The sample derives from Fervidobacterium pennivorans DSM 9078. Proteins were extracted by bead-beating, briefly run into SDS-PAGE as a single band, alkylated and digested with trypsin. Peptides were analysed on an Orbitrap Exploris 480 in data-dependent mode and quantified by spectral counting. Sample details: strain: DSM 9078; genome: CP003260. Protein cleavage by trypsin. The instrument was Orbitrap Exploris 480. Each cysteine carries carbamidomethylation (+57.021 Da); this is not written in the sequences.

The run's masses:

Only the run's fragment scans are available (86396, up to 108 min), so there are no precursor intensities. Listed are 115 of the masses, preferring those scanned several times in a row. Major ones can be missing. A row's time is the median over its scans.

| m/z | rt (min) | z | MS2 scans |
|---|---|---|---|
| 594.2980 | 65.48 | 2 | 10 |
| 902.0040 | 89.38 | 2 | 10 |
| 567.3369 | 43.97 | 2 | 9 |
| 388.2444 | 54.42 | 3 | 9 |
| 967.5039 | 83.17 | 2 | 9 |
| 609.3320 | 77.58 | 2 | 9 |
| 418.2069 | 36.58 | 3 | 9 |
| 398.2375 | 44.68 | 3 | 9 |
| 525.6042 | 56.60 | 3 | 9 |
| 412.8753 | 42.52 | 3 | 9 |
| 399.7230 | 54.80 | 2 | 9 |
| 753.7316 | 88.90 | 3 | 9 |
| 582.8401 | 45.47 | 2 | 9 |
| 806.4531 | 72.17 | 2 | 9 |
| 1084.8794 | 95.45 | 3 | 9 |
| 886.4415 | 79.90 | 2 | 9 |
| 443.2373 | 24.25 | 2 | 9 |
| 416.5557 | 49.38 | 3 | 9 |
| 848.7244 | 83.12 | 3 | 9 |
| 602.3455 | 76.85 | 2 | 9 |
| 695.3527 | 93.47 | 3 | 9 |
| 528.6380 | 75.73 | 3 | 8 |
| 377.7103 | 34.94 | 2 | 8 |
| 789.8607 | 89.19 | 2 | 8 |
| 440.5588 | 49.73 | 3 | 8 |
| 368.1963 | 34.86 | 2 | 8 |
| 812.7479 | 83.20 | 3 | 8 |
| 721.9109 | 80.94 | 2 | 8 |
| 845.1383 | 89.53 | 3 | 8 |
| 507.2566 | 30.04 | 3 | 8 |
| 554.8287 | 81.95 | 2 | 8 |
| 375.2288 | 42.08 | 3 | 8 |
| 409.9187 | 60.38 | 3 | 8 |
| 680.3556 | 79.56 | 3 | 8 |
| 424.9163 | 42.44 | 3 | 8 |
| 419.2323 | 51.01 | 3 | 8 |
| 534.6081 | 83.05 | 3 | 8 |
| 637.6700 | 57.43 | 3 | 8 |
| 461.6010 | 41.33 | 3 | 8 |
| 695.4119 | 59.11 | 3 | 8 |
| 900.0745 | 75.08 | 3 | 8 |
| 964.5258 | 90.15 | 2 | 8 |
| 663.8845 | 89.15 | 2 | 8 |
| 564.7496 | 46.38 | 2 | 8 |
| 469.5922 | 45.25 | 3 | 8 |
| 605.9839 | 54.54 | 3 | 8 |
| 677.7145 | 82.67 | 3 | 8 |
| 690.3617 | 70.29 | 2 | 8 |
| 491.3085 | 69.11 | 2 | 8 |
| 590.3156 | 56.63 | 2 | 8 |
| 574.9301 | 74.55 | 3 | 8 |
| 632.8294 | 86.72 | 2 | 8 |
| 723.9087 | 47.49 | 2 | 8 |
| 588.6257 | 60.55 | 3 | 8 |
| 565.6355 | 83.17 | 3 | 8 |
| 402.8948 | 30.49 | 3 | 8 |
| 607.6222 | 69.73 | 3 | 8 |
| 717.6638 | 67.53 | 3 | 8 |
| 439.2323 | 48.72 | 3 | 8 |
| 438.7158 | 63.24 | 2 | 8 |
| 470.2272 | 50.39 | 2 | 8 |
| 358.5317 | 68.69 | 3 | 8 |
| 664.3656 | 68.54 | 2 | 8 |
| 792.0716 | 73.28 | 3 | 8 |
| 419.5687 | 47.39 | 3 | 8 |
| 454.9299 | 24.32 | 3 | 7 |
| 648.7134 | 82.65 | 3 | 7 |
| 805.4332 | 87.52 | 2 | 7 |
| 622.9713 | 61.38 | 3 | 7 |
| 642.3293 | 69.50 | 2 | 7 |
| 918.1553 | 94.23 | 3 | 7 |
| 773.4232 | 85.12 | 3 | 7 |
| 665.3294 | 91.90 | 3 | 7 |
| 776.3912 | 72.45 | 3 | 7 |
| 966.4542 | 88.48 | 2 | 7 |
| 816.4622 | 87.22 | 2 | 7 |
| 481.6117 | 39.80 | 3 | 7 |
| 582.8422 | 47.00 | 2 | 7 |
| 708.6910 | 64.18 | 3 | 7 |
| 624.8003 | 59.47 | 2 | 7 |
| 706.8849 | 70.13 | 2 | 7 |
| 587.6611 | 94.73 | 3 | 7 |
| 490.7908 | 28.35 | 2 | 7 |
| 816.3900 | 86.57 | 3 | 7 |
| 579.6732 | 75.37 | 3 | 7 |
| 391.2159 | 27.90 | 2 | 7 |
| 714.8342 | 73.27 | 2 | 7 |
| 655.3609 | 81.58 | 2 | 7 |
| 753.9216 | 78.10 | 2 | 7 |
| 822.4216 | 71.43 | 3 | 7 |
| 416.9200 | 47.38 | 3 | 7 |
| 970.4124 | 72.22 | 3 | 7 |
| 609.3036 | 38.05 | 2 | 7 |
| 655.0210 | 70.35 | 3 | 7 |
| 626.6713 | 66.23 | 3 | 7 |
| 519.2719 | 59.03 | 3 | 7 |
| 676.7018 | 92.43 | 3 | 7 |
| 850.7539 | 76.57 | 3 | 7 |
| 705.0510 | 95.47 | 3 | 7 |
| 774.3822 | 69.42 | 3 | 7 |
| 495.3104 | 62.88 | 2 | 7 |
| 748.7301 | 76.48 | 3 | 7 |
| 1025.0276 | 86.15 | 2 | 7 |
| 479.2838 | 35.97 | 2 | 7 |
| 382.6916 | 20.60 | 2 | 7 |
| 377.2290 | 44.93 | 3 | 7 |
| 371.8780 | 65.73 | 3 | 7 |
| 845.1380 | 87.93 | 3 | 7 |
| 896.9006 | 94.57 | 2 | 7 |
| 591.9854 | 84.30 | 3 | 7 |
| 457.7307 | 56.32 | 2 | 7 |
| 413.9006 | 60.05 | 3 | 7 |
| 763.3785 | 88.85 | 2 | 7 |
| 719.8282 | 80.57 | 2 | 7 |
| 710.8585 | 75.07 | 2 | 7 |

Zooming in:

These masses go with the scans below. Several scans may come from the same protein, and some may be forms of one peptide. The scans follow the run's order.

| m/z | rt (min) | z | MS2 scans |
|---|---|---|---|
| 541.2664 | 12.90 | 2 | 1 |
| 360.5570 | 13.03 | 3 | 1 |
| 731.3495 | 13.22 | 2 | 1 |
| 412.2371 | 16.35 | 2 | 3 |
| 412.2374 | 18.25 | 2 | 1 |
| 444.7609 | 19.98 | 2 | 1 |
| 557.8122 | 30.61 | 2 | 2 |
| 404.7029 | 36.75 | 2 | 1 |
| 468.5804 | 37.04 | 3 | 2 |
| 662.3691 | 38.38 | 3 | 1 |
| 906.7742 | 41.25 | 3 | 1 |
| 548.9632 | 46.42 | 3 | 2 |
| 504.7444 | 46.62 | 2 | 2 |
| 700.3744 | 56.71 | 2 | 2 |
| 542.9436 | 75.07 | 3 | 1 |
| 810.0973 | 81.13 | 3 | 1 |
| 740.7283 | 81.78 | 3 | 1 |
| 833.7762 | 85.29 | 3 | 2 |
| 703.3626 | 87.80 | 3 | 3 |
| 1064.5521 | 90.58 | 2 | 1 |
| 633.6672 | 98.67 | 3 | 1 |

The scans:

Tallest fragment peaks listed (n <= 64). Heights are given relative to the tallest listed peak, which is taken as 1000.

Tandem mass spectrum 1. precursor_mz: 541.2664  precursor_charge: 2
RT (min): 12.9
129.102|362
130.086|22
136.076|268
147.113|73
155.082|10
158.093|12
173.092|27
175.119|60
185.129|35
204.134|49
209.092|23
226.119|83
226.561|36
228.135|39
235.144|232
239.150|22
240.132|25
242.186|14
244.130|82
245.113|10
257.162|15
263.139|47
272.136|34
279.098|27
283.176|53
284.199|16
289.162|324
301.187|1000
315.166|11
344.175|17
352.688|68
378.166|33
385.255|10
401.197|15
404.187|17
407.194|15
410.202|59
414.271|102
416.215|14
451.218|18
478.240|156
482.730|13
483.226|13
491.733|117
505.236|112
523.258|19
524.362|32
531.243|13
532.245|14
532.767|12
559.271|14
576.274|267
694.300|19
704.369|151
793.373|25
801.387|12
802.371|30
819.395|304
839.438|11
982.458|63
Ion assignments: y1 175.119 | y2 289.162 | y3 404.187 | y4 505.236 | y5 576.274 | y6 704.369 | y6++ 352.688 | y7 819.395 | y7++ 410.202 | y8 982.458 | y8++ 491.733 | b2 263.139 | b3 378.166 | b7 793.373 | y1-NH3 158.093 | y2-NH3 272.136 | y6-NH3++ 344.175 | y7-H2O 801.387 | y7-NH3 802.371 | y7-H2O++ 401.197 | y8-H2O++ 482.730 | a2 235.144 | AT-H2O internal 155.082 | AT internal 173.092 | DK internal 244.130 | YD internal 279.098 | KAT-H2O internal 283.176 | KAT internal 301.187 | DKA internal 315.166 | YDK internal 407.194 | DKAT internal 416.215 | immonium Y 136.076
Proposed sequence: VYDKATDNR
Posterior probability: 0.99

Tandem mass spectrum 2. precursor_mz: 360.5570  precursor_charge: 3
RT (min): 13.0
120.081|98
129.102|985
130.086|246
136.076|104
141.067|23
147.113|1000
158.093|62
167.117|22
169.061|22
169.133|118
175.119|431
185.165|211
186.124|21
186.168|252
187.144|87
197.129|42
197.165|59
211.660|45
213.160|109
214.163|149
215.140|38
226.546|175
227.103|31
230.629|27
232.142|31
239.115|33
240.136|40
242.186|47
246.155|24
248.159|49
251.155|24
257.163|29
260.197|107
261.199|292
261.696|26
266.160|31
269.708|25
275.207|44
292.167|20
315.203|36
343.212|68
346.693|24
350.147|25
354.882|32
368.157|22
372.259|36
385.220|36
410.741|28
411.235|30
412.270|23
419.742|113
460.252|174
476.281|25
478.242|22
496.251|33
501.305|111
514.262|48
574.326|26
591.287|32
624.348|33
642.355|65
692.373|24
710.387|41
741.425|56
Ion assignments: y1 147.113 | y2 275.207 | y3 412.270 | y4++ 257.163 | y5 642.355 | y6 741.425 | y7++ 419.742 | y8++ 476.281 | b2 242.186 | y1-H2O 129.102 | y1-NH3 130.086 | y5-H2O 624.348 | y7-H2O++ 410.741 | precursor-NH3+++ 354.882 | ETH-H2O internal 350.147 | ETH internal 368.157 | ETHK internal 496.251 | PVETHK internal 692.373
Proposed sequence: KLPVETHKK
Posterior probability: 0.99

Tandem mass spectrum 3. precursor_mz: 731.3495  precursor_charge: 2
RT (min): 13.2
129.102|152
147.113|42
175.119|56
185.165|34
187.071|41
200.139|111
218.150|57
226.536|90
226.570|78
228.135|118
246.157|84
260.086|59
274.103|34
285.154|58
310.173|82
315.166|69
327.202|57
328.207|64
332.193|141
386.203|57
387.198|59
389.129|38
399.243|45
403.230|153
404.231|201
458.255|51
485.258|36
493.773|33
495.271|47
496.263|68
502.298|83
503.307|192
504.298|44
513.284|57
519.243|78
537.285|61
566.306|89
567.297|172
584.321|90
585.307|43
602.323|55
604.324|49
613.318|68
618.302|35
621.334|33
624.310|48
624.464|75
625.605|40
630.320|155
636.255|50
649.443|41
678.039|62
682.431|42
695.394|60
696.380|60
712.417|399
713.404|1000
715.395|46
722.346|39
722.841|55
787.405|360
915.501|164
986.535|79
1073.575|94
Ion assignments: y1 175.119 | y2 246.157 | y5 602.323 | y7 787.405 | y8 915.501 | y8++ 458.255 | y9 986.535 | y9++ 493.773 | y10 1073.575 | y10++ 537.285 | y12++ 630.320 | b3 260.086 | b4 389.129 | y5-H2O 584.321 | y5-NH3 585.307 | y9-NH3++ 485.258 | precursor-H2O++ 722.346 | precursor-NH3++ 722.841 | GES internal 274.103 | GQV internal 285.154
Proposed sequence: SDGESAKGQVQEAR
Posterior probability: 0.99

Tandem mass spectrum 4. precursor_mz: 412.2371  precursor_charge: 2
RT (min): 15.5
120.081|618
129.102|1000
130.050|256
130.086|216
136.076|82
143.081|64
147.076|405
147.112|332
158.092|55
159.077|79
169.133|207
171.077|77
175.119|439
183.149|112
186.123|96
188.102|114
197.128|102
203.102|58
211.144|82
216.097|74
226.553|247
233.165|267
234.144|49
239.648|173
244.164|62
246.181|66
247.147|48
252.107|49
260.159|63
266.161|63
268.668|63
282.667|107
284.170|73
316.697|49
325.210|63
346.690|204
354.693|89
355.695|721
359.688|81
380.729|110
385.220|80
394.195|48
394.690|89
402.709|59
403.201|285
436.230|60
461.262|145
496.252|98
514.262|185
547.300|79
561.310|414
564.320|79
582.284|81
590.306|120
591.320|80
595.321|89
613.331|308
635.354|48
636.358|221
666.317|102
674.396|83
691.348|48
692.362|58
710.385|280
Ion assignments: y1 147.112 | y2 284.170 | y3 385.220 | y4 514.262 | y5 613.331 | y6 710.385 | y6++ 355.695 | b2 211.144 | y1-H2O 129.102 | y1-NH3 130.086 | y2-H2O 266.161 | y4-H2O 496.252 | y5-H2O 595.321 | y6-H2O++ 346.690 | a2 183.149
Proposed sequence: LPVETHK
Posterior probability: 0.99

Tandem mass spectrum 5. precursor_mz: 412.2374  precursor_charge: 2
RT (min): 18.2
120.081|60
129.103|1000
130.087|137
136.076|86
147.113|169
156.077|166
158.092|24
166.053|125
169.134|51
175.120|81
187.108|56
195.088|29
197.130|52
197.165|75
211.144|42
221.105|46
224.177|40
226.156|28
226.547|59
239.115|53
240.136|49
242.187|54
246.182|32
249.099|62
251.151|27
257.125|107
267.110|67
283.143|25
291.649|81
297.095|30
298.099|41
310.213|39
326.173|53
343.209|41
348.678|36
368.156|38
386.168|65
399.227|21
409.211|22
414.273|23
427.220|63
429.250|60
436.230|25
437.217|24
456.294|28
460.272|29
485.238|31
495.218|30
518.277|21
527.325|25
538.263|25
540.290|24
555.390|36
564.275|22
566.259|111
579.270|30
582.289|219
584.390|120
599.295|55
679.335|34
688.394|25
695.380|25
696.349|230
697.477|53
Against scan 2, the neutral mass is about 256.19 Da lighter. The peaks in common include scan 2's b2. Shifted by that mass, divided by the ion's charge: that scan's y3 to 156.077 (y1 here), y5 to 386.168 (y3 here), y6 to 485.238 (y4 here), y7++ to 291.649 (y5++ here).
Ion assignments: y1 156.077 | y2 257.125 | y3 386.168 | y4 485.238 | y5 582.289 | y5++ 291.649 | y6 695.380 | b2 242.187 | y2-H2O 239.115 | y3-H2O 368.156 | y5-H2O 564.275 | b2-H2O 224.177 | b4-NH3++ 211.144 | LPV internal 310.213 | PVE internal 326.173 | PVET internal 427.220
Proposed sequence: KLPVETH
Posterior probability: 0.99

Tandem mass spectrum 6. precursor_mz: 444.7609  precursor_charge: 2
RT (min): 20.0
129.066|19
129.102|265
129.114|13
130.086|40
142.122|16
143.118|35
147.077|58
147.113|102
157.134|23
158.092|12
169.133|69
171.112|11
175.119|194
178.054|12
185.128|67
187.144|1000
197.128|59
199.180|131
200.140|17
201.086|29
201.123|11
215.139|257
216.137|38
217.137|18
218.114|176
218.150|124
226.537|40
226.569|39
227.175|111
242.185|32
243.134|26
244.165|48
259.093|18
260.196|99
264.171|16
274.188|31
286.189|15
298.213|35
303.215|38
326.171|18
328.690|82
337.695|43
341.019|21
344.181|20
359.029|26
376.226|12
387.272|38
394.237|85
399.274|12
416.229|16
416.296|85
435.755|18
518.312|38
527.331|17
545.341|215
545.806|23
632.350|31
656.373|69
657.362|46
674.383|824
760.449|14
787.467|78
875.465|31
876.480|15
Ion assignments: y1 175.119 | y2 303.215 | y3 416.296 | y4 545.341 | y5 674.383 | y5++ 337.695 | y6 787.467 | y6++ 394.237 | b2 215.139 | b3 344.181 | y1-NH3 158.092 | y2-NH3 286.189 | y3-NH3 399.274 | y4-H2O 527.331 | y4-H2O++ 264.171 | y5-H2O 656.373 | y5-NH3 657.362 | y5-H2O++ 328.690 | b2-H2O 197.128 | b3-H2O 326.171 | a2 187.144 | precursor-H2O++ 435.755 | LK internal 242.185 | EE internal 259.093 | immonium R 129.114
Proposed sequence: TLEELKR
Posterior probability: 0.99
Probably mixed in: EISKDKNMIVR, 3+, precursor 444.91. Ions: b2 243.134 | y2 274.188 | y3 387.272 | y4 518.312 | y5 632.350 | y6 760.449

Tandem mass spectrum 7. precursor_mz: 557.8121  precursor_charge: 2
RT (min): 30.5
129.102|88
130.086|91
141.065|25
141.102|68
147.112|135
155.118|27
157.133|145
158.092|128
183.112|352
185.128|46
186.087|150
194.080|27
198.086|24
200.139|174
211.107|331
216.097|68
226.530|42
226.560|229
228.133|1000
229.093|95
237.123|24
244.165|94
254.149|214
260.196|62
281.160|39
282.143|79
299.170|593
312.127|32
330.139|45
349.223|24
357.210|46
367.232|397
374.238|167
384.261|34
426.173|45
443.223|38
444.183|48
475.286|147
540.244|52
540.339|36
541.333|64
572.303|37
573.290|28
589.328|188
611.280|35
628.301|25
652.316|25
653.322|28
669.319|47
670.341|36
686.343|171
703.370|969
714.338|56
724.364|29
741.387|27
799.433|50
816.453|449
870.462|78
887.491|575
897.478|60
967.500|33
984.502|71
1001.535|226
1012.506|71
Ion assignments: y1 147.112 | y2 260.196 | y3 374.238 | y4 475.286 | y5 589.328 | y6 703.370 | y7 816.453 | y8 887.491 | y9 1001.535 | b2 228.133 | b3 299.170 | b7 741.387 | y1-H2O 129.102 | y1-NH3 130.086 | y3-NH3 357.210 | y5-NH3 572.303 | y6-NH3 686.343 | y7-NH3 799.433 | y8-NH3 870.462 | y9-NH3 984.502 | b2-NH3 211.107 | b3-H2O 281.160 | b3-NH3 282.143 | b7-NH3 724.364 | a2 200.139 | AI-CO internal 157.133 | NA-CO internal 158.092 | AI internal 185.128 | NA internal 186.087 | NT-H2O internal 198.086 | NT internal 216.097 | NN internal 229.093 | NNT-H2O internal 312.127 | NNT internal 330.139 | INNT internal 443.223 | NNTN internal 444.183
Proposed sequence: LNAINNTNLK
Posterior probability: 0.99

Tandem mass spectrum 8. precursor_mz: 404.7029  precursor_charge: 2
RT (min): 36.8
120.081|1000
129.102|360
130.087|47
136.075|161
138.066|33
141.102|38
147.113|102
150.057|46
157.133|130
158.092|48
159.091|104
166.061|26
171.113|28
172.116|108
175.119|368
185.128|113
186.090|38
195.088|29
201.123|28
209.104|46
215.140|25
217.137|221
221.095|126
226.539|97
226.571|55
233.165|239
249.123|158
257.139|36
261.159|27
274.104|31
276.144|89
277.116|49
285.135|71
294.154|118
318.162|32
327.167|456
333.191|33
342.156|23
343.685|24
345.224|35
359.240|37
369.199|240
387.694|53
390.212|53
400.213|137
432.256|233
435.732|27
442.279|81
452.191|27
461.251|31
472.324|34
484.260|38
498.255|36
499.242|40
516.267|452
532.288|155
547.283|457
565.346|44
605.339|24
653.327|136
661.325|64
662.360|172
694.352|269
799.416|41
Ion assignments: y1 147.113 | y2 333.191 | y3 390.212 | y4 461.251 | y5 532.288 | y6 661.325 | b2 277.116 | y1-H2O 129.102 | y1-NH3 130.087 | a2 249.123 | immonium F 120.081 | immonium W 159.091
Proposed sequence: FEAAGWK
Posterior probability: 0.90

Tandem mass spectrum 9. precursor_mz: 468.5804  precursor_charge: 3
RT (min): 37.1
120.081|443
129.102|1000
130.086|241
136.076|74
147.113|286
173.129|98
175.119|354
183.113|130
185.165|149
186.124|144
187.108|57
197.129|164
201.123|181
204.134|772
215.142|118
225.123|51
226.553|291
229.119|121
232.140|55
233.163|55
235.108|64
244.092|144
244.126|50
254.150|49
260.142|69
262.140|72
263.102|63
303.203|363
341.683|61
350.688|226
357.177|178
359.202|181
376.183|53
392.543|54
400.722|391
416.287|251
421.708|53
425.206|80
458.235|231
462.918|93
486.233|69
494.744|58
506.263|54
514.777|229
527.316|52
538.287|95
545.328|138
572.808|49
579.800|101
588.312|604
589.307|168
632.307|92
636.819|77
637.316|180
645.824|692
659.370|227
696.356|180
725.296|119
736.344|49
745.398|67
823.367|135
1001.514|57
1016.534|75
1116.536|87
Ion assignments: y1 175.119 | y6++ 400.722 | y7++ 458.235 | y8++ 514.777 | y9++ 588.312 | y9+++ 392.543 | y10++ 645.824 | b2 229.119 | b3 376.183 | y8-NH3++ 506.263 | y9-NH3++ 579.800 | y10-H2O++ 636.819 | y10-NH3++ 637.316 | a2 201.123 | immonium F 120.081
Proposed sequence: LDFLDKERPDR
Posterior probability: 0.99
Probably mixed in: KMKDELNELVGK, 3+, precursor 468.59. Ions: y1 147.113 | y2 204.134 | b2 260.142 | y3 303.203 | y4 416.287 | y5 545.328 | b5 632.307 | y6 659.370

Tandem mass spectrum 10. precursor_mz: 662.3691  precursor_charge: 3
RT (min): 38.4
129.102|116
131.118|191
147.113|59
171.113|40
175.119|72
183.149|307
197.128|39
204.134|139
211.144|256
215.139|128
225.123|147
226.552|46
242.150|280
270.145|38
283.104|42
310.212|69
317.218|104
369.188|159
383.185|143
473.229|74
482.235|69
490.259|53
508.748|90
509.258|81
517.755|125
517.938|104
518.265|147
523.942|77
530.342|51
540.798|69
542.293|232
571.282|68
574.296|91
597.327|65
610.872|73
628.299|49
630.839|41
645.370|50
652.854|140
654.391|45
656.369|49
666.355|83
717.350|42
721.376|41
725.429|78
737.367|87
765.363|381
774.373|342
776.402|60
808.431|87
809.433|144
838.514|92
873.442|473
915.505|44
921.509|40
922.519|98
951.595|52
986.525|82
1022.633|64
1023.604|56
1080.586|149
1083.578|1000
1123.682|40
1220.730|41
Ion assignments: y1 147.113 | y2 204.134 | y3 317.218 | y6 654.391 | y7 725.429 | y8 838.514 | y9 951.595 | y10 1022.633 | y11 1123.682 | y12 1220.730 | y12++ 610.872 | b5 571.282 | b6 628.299 | b7 765.363 | b7++ 383.185 | b9++ 482.235 | b10++ 517.755 | b11++ 574.296 | b12++ 630.839 | b13++ 666.355 | y1-H2O 129.102 | b9-H2O++ 473.229 | b10-H2O++ 508.748 | b15-H2O++ 776.402 | a7 737.367 | precursor-H2O+++ 656.369 | PTA internal 270.145
Proposed sequence: IARDDGHPTAIIAHTVIGK
Posterior probability: 0.99
Probably mixed in: IQPIVGTTNPER, 2+, precursor 662.86. Ions: y1 175.119 | b2 242.150 | y6 717.350 | y7 774.373 | y8 873.442 | y9 986.525 | y10 1083.578

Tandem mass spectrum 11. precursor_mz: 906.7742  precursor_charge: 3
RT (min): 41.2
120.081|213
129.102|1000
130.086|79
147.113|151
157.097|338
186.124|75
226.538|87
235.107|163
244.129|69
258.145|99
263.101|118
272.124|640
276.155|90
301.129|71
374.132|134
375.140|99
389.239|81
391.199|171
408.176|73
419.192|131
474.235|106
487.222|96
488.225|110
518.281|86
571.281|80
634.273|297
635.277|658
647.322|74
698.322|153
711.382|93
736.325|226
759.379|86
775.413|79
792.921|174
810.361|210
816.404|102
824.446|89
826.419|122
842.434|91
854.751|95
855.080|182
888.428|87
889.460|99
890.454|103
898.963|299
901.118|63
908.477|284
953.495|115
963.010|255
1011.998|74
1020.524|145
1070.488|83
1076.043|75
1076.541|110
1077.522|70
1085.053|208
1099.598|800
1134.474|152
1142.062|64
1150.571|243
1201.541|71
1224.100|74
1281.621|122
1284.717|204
Ion assignments: y1 147.113 | y2 276.155 | y3 389.239 | y4 518.281 | y5 647.322 | y6 775.413 | y7 889.460 | y9 1099.598 | y11 1284.717 | y13++ 792.921 | y15++ 898.963 | y16++ 963.010 | y17++ 1020.524 | y18++ 1085.053 | y19++ 1150.571 | y20++ 1224.100 | y20+++ 816.404 | y21++ 1281.621 | b2 157.097 | b3 272.124 | b4 419.192 | b10 1134.474 | b14++ 810.361 | y1-NH3 130.086 | y2-H2O 258.145 | y15-NH3++ 890.454 | y18-H2O++ 1076.043 | a2 129.102 | a3 244.129 | a4 391.199 | GK internal 186.124 | DF-CO internal 235.107 | DF internal 263.101 | YH internal 301.129 | PDYHGK internal 698.322 | immonium F 120.081 | y18-H2O++ isotope 1076.541
Proposed sequence: GVDFMEDKPDYHGKPLNKEELEK
Posterior probability: 0.99

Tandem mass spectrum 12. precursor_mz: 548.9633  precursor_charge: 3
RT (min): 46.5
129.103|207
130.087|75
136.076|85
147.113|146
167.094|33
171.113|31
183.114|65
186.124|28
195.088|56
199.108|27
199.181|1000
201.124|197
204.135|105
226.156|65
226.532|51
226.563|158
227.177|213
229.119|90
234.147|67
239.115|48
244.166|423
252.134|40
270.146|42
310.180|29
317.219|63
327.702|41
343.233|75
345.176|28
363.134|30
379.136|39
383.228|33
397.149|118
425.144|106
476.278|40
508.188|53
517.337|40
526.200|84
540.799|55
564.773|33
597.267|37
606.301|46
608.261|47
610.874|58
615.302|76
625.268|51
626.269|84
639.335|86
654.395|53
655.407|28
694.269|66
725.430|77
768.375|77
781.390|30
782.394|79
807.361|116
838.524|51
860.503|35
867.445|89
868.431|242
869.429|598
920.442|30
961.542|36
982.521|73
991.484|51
Relative to scan 10, the neutral mass is about 340.22 Da lighter. Shared peaks include that scan's y1, y2, y3, y6, y7, y8 and y12++. Shifted by that mass: that scan's b7 to 425.144 (b4 here).
Ion assignments: y1 147.113 | y2 204.135 | y3 317.219 | y5 517.337 | y6 654.395 | y6++ 327.702 | y7 725.430 | y8 838.524 | y12++ 610.874 | b4 425.144 | b7 694.269 | b8 807.361 | b9 920.442 | b10 991.484 | b11++ 564.773 | b12++ 615.302 | y1-H2O 129.103 | y1-NH3 130.087 | y2-H2O 186.124 | b12-H2O++ 606.301 | a4 397.149
Proposed sequence: DDGHPTAIIAHTVIGK
Posterior probability: 0.99

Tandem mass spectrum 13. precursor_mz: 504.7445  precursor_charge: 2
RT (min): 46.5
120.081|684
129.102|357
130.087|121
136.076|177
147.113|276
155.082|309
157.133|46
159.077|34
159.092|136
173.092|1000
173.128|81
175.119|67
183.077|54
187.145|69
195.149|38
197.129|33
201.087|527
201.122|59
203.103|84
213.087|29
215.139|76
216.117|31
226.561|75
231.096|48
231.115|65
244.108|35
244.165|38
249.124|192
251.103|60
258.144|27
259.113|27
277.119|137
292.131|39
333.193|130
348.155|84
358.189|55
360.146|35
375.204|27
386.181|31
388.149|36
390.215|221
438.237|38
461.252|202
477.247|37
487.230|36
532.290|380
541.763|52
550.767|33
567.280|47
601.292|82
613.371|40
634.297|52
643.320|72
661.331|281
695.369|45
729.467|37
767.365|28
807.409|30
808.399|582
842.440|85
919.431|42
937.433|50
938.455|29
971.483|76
Compared with scan 8, the neutral mass is about 200.08 Da heavier. Recurring here: scan 8's y1, y2, y3, y4, y5 and y6.
Ion assignments: y1 147.113 | y2 333.193 | y3 390.215 | y4 461.252 | y5 532.290 | y6 661.331 | y7 808.399 | b2 201.087 | b3 348.155 | y1-H2O 129.102 | y1-NH3 130.087 | y6-H2O 643.320 | y8-H2O 919.431 | b2-H2O 183.077 | a2 173.092 | GW internal 244.108 | EF-CO internal 249.124 | EF internal 277.119 | AAGW internal 386.181 | immonium F 120.081 | immonium W 159.092
Proposed sequence: AEFEAAGWK
Posterior probability: 0.99
Probably mixed in: EALTEEFKEYQK, 3+, precursor 505.59. Ions: y3 438.237 | y4 567.280 | y5 695.369 | y6 842.440 | y7 971.483

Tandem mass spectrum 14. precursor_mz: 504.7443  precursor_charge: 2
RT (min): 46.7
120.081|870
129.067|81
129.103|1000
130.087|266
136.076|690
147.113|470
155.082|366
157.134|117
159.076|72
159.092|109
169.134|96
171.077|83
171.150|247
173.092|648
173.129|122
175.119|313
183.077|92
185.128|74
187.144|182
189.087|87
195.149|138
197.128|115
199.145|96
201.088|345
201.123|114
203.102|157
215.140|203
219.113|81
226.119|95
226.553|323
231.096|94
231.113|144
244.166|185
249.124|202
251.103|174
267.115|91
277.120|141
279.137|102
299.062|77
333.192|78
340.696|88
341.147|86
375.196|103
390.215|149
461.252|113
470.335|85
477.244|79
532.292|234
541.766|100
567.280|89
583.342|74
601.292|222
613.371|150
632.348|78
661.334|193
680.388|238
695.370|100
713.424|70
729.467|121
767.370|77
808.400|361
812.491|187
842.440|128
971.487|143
Same precursor as scan 13 and at about the same time. The peaks in common include that scan's b2, y1, y2, y3, y4, y5, y6 and y7.
Ion assignments: y1 147.113 | y2 333.192 | y3 390.215 | y4 461.252 | y5 532.292 | y6 661.334 | y7 808.400 | b2 201.088 | y1-H2O 129.103 | y1-NH3 130.087 | b2-H2O 183.077 | a2 173.092 | immonium F 120.081 | immonium W 159.092
Proposed sequence: AEFEAAGWK
Posterior probability: 0.99
Probably mixed in: EALTEEFKEYQK, 3+, precursor 505.59. Ions: y4 567.280 | y5 695.370 | y6 842.440 | y7 971.487

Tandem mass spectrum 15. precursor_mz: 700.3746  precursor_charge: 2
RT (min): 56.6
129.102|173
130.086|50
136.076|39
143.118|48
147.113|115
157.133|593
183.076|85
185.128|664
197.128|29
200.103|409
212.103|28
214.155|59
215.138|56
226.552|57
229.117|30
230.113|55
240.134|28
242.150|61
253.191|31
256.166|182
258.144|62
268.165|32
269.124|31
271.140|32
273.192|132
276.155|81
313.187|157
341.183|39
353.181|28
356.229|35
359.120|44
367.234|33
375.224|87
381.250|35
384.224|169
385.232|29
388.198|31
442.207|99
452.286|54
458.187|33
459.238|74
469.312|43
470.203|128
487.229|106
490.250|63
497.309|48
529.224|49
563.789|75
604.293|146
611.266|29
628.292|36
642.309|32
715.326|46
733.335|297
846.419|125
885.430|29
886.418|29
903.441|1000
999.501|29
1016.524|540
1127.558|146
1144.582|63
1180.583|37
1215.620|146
Ion assignments: y1 147.113 | y2 276.155 | y3 375.224 | y4 490.250 | y5 604.293 | y6 733.335 | y7 846.419 | y8 903.441 | y9 1016.524 | y10 1144.582 | y11 1215.620 | b2 185.128 | b3 256.166 | b4 384.224 | b5 497.309 | y1-H2O 129.102 | y1-NH3 130.086 | y2-H2O 258.144 | y6-H2O 715.326 | y8-H2O 885.430 | y8-NH3 886.418 | y9-NH3 999.501 | y10-NH3 1127.558 | y10-H2O++ 563.789 | a2 157.133 | a4 356.229 | a5 469.312 | AQ internal 200.103 | QL-CO internal 214.155 | VE internal 229.117 | QL internal 242.150 | LAQ internal 313.187 | END internal 359.120 | ENDV internal 458.187
Proposed sequence: ALAQLGIENDVEK
Posterior probability: 0.99

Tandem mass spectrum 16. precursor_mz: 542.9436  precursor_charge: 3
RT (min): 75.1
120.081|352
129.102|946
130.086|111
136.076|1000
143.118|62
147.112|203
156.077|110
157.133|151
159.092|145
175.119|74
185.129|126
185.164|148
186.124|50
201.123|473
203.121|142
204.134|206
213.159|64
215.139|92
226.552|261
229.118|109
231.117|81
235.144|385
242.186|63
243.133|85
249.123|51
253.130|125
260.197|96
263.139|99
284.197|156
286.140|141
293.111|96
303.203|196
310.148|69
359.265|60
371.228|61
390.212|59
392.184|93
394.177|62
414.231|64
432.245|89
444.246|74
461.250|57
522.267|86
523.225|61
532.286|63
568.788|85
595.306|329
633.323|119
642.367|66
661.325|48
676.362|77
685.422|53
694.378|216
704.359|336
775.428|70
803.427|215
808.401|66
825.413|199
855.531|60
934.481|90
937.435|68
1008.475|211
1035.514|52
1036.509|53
Against scan 13, this peptide measures about 618.33 Da heavier. The peaks in common include scan 13's y1, y3, y4, y5, y6 and y7.
Ion assignments: y1 147.112 | y3 390.212 | y4 461.250 | y5 532.286 | y6 661.325 | y7 808.401 | y8 937.435 | y9 1008.475 | y10++ 568.788 | b2 263.139 | y1-H2O 129.102 | y1-NH3 130.086 | a2 235.144 | immonium F 120.081 | immonium Y 136.076 | immonium W 159.092
Proposed sequence: YVDIKAEFEAAGWK
Posterior probability: 0.98

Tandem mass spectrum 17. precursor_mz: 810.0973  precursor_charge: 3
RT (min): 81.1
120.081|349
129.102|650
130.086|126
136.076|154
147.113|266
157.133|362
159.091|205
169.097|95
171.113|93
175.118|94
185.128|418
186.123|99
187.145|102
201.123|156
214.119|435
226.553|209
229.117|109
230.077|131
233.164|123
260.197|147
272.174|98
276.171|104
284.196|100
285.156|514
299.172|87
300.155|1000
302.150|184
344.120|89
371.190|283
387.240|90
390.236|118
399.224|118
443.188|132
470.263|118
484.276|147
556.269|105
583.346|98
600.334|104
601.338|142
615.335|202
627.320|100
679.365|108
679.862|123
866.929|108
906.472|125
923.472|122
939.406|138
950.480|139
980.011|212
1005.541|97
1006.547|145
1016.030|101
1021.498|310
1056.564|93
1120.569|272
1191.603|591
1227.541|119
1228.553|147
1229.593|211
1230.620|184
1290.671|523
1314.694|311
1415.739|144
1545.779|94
Ion assignments: y1 147.113 | y4 390.236 | y8 906.472 | y9 1021.498 | y10 1120.569 | y11 1191.603 | y12 1290.671 | y16++ 866.929 | y17++ 923.472 | b2 185.128 | b3 300.155 | b5 484.276 | b6 583.346 | y1-H2O 129.102 | y1-NH3 130.086 | a2 157.133 | LAV internal 284.196 | NDN internal 344.120 | ADLA internal 371.190 | DLAV internal 399.224 | NDNV internal 443.188
Proposed sequence: IADLAVINDNVVAVDCDLKGSVK
Posterior probability: 0.99

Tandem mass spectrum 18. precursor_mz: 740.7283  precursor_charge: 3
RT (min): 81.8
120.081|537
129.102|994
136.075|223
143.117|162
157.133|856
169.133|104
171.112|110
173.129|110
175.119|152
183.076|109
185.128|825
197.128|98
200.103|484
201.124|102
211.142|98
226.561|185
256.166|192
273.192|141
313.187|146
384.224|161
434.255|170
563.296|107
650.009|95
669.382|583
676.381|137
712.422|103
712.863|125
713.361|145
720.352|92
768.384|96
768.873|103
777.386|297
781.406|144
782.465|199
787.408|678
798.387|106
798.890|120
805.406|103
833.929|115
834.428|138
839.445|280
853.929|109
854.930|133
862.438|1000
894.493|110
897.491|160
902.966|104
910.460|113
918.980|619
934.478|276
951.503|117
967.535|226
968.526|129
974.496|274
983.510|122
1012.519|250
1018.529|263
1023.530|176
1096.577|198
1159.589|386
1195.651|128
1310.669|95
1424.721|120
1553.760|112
Compared with scan 15, this peptide measures about 820.43 Da heavier. Recurring here: that scan's b2, b3 and b4. Moved by the same mass: scan 15's y1 to 967.535 (y7 here), y2 to 1096.577 (y8 here), y3 to 1195.651 (y9 here), y4 to 1310.669 (y10 here), y5 to 1424.721 (y11 here).
Ion assignments: y3 434.255 | y4 563.296 | y5 676.381 | y6 839.445 | y7 967.535 | y8 1096.577 | y9 1195.651 | y10 1310.669 | y11 1424.721 | y11++ 712.863 | y12 1553.760 | y12++ 777.386 | y13++ 833.929 | y14++ 862.438 | y15++ 918.980 | y17++ 1018.529 | b2 185.128 | b3 256.166 | b4 384.224 | y1-H2O 129.102 | y12-H2O++ 768.384 | y12-NH3++ 768.873 | y14-NH3++ 853.929 | y15-NH3++ 910.460 | y16-NH3++ 974.496 | a2 157.133 | LG-CO internal 143.117 | LG internal 171.112 | AQ internal 200.103 | LAQ internal 313.187 | immonium Y 136.075 | y11++ isotope 713.361 | y13++ isotope 834.428
Proposed sequence: ALAQLGIENDVEKYLEMRK
Posterior probability: 0.99

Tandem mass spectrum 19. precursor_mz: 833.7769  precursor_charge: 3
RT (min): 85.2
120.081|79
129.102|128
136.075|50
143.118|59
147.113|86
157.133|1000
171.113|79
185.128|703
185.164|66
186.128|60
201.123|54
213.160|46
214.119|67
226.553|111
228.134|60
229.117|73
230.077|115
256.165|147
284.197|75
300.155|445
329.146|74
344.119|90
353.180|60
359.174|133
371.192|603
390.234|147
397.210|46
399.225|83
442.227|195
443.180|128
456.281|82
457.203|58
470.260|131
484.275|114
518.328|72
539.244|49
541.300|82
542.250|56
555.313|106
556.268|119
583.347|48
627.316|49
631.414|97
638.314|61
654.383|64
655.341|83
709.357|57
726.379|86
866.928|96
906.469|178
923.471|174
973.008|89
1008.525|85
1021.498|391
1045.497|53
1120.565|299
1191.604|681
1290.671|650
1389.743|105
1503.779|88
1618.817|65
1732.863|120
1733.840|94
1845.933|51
Compared with scan 17, the neutral mass is about 71.04 Da heavier. The peaks in common include that scan's y4, y8, y9, y10, y11, y12, y16++ and y17++. Shifted by that mass: scan 17's b2 to 256.165 (b3 here), b3 to 371.192 (b4 here), b5 to 555.313 (b6 here), b6 to 654.383 (b7 here).
Ion assignments: y1 147.113 | y4 390.234 | y5 518.328 | y6 631.414 | y8 906.469 | y9 1021.498 | y10 1120.565 | y11 1191.604 | y12 1290.671 | y13 1389.743 | y14 1503.779 | y15 1618.817 | y16 1732.863 | y16++ 866.928 | y17 1845.933 | y17++ 923.471 | y18++ 973.008 | y19++ 1008.525 | b2 185.128 | b3 256.165 | b4 371.192 | b5 484.275 | b6 555.313 | b7 654.383 | y1-H2O 129.102 | b4-H2O 353.180 | a2 157.133 | a5 456.281 | AV-CO internal 143.118 | AV internal 171.113 | VI-CO internal 185.164 | DL-CO internal 201.123 | VI internal 213.160 | NV internal 214.119 | IN internal 228.134 | DL internal 229.117 | ND internal 230.077 | LAV internal 284.197 | IAD internal 300.155 | DNV internal 329.146 | NDN internal 344.119 | DLAV internal 399.225 | VIND internal 442.227 | INDN internal 457.203
Proposed sequence: AIADLAVINDNVVAVDCDLKGSVK
Posterior probability: 0.99

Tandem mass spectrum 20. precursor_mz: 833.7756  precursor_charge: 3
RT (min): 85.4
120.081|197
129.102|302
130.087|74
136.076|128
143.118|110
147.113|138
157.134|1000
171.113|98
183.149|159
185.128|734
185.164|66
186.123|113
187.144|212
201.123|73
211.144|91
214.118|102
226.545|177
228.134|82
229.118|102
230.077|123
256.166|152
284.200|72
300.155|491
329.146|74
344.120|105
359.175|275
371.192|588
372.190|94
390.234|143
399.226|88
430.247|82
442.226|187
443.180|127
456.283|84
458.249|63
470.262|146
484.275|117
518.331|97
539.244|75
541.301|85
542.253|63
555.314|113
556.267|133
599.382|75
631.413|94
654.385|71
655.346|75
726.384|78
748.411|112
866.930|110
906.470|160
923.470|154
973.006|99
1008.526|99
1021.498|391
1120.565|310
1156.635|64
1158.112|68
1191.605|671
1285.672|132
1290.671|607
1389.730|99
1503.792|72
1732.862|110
The same precursor as scan 19 and at about the same time. Shared peaks include that scan's y12, y13, y14, y16, y16++, y17++, y18++ and y19++.
Ion assignments: y1 147.113 | y4 390.234 | y5 518.331 | y6 631.413 | y8 906.470 | y9 1021.498 | y10 1120.565 | y11 1191.605 | y12 1290.671 | y13 1389.730 | y14 1503.792 | y16 1732.862 | y16++ 866.930 | y17++ 923.470 | y18++ 973.006 | y19++ 1008.526 | b2 185.128 | b3 256.166 | b4 371.192 | b5 484.275 | b6 555.314 | b7 654.385 | y1-H2O 129.102 | y1-NH3 130.087 | a2 157.134 | a5 456.283 | AV-CO internal 143.118 | AV internal 171.113 | KG internal 186.123 | DL-CO internal 201.123 | NV internal 214.118 | IN internal 228.134 | DL internal 229.118 | ND internal 230.077 | IAD internal 300.155 | DNV internal 329.146 | NDN internal 344.120 | DLAV internal 399.226 | VIND internal 442.226
Proposed sequence: AIADLAVINDNVVAVDCDLKGSVK
Posterior probability: 0.99

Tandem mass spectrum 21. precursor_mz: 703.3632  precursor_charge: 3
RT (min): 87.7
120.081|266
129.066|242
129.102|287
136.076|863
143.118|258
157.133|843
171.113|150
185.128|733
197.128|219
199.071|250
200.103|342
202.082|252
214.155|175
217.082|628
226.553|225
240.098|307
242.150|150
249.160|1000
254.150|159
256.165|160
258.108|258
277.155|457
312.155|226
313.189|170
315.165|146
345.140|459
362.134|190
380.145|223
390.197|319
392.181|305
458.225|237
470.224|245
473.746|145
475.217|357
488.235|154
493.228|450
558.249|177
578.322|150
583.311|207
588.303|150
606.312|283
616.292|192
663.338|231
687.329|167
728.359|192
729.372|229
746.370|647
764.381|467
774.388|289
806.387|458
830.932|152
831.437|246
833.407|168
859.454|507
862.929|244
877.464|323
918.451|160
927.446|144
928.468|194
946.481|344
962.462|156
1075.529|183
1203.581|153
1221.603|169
Relative to scan 18, this peptide measures about 112.10 Da lighter. Recurring here: scan 18's b2 and b3. Shifted by that mass, divided by the ion's charge: scan 18's y14++ to 806.387 (y13++ here), y15++ to 862.929 (y14++ here).
Ion assignments: y13++ 806.387 | y14++ 862.929 | b2 185.128 | b3 256.165 | y13-CH4SO++ 774.388 | y14-CH4SO++ 830.932 | y15-NH3++ 918.451 | b14-NH3++ 764.381 | a2 157.133 | LAQ internal 313.189 | immonium Y 136.076 | y14-CH4SO++ isotope 831.437
Proposed sequence: ALAQLGIENDVEKYLEM[Oxidation]R
Posterior probability: 0.60

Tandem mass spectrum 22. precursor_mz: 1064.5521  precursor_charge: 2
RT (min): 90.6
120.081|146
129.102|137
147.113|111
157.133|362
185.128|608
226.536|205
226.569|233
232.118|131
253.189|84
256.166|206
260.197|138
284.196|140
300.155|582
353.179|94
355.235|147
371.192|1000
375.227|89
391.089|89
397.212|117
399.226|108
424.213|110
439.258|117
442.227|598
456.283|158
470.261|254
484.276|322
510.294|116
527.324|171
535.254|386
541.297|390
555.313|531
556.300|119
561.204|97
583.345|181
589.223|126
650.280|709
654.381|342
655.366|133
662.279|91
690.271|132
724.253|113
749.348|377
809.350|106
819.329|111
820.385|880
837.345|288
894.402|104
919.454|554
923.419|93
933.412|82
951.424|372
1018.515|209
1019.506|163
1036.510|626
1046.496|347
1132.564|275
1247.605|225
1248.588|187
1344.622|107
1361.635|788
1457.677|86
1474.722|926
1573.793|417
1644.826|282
Against scan 20, the neutral mass is about 371.22 Da lighter. Shared peaks include scan 20's b2, b3, b4, b5, b6, b7 and y1. Shifted by that mass: scan 20's y6 to 260.197 (y2 here), y8 to 535.254 (y4 here), y9 to 650.280 (y5 here), y10 to 749.348 (y6 here), y11 to 820.385 (y7 here).
Ion assignments: y1 147.113 | y2 260.197 | y3 375.227 | y4 535.254 | y5 650.280 | y6 749.348 | y7 820.385 | y8 919.454 | y9 1018.515 | y10 1132.564 | y12 1361.635 | y13 1474.722 | y14 1573.793 | y15 1644.826 | b2 185.128 | b3 256.166 | b4 371.192 | b5 484.276 | b6 555.313 | b7 654.381 | y1-H2O 129.102 | b4-H2O 353.179 | a2 157.133 | a5 456.283 | LAV internal 284.196 | IAD internal 300.155 | DCD internal 391.089 | DLAV internal 399.226 | VIND internal 442.227
Proposed sequence: AIADLAVINDNVVAVDCDLK
Posterior probability: 0.99

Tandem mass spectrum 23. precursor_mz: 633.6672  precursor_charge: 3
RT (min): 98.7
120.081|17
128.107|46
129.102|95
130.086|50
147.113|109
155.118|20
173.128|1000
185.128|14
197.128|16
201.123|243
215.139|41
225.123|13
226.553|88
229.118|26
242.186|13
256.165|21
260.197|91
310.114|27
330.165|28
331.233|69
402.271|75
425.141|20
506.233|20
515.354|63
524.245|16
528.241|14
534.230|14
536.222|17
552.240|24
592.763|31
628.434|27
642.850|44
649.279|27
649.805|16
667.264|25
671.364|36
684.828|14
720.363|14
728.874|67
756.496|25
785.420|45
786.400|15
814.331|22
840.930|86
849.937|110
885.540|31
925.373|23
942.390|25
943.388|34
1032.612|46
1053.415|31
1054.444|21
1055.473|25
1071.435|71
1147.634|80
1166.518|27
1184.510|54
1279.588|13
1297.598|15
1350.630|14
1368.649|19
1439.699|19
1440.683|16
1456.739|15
Ion assignments: y1 147.113 | y2 260.197 | y3 331.233 | y4 402.271 | y5 515.354 | y6 628.434 | y7 756.496 | y8 885.540 | y9 1032.612 | y10 1147.634 | y11++ 642.850 | y12++ 671.364 | y13 1456.739 | y13++ 728.874 | y14++ 785.420 | y15++ 849.937 | b2 201.123 | b3 330.165 | y1-H2O 129.102 | y1-NH3 130.086 | y2-H2O 242.186 | y13-NH3++ 720.363 | y15-H2O++ 840.930 | a2 173.128 | LA internal 185.128 | VE internal 229.118 | LAA internal 256.165 | DGH internal 310.114 | DGHD internal 425.141 | immonium F 120.081
Proposed sequence: TVEIDGHDFEQILAALK
Posterior probability: 0.99

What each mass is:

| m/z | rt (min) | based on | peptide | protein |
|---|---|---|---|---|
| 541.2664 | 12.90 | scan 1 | VYDKATDNR | Transketolase (H9UER5) |
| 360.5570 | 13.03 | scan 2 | KLPVETHKK | Transketolase (H9UER5) |
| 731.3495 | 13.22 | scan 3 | SDGESAKGQVQEAR | Transketolase (H9UER5) |
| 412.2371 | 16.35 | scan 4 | LPVETHK | Transketolase (H9UER5) |
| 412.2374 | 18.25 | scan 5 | KLPVETH | Transketolase (H9UER5) |
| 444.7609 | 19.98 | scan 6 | TLEELKR | Transketolase (H9UER5) |
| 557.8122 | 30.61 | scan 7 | LNAINNTNLK | Transketolase (H9UER5) |
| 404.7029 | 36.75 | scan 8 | FEAAGWK | Transketolase (H9UER5) |
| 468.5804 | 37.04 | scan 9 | LDFLDKERPDR | Transketolase (H9UER5) |
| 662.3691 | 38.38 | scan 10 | IARDDGHPTAIIAHTVIGK | Transketolase (H9UER5) |
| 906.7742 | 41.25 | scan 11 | GVDFMEDKPDYHGKPLNKEELEK | Transketolase (H9UER5) |
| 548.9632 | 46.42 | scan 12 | DDGHPTAIIAHTVIGK | Transketolase (H9UER5) |
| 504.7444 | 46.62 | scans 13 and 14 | AEFEAAGWK | Transketolase (H9UER5) |
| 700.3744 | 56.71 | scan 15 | ALAQLGIENDVEK | Transketolase (H9UER5) |
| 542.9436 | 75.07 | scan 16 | YVDIKAEFEAAGWK | Transketolase (H9UER5) |
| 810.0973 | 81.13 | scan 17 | IADLAVINDNVVAVDCDLKGSVK | Transketolase (H9UER5) |
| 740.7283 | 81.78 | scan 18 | ALAQLGIENDVEKYLEMRK | Transketolase (H9UER5) |
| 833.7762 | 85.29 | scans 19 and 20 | AIADLAVINDNVVAVDCDLKGSVK | Transketolase (H9UER5) |
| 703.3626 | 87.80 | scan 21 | ALAQLGIENDVEKYLEM[Oxidation]R (uncertain) | Transketolase (H9UER5), if the peptide is right |
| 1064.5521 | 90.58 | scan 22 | AIADLAVINDNVVAVDCDLK | Transketolase (H9UER5) |
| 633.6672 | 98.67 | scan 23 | TVEIDGHDFEQILAALK | Transketolase (H9UER5) |

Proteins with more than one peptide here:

- Scans 1, 2, 3, 4, 5, 6, 7, 8, 9, 10, 11, 12, 13, 14, 15, 16, 17, 18, 19, 20, 22 and 23: 20 peptides of Transketolase (Ferpe_1960, H9UER5). These scans cover residues 4-10, 146-159, 190-290, 306-314, 320-354 and 398-407 of its 621 residues. Scan 21 may belong here too.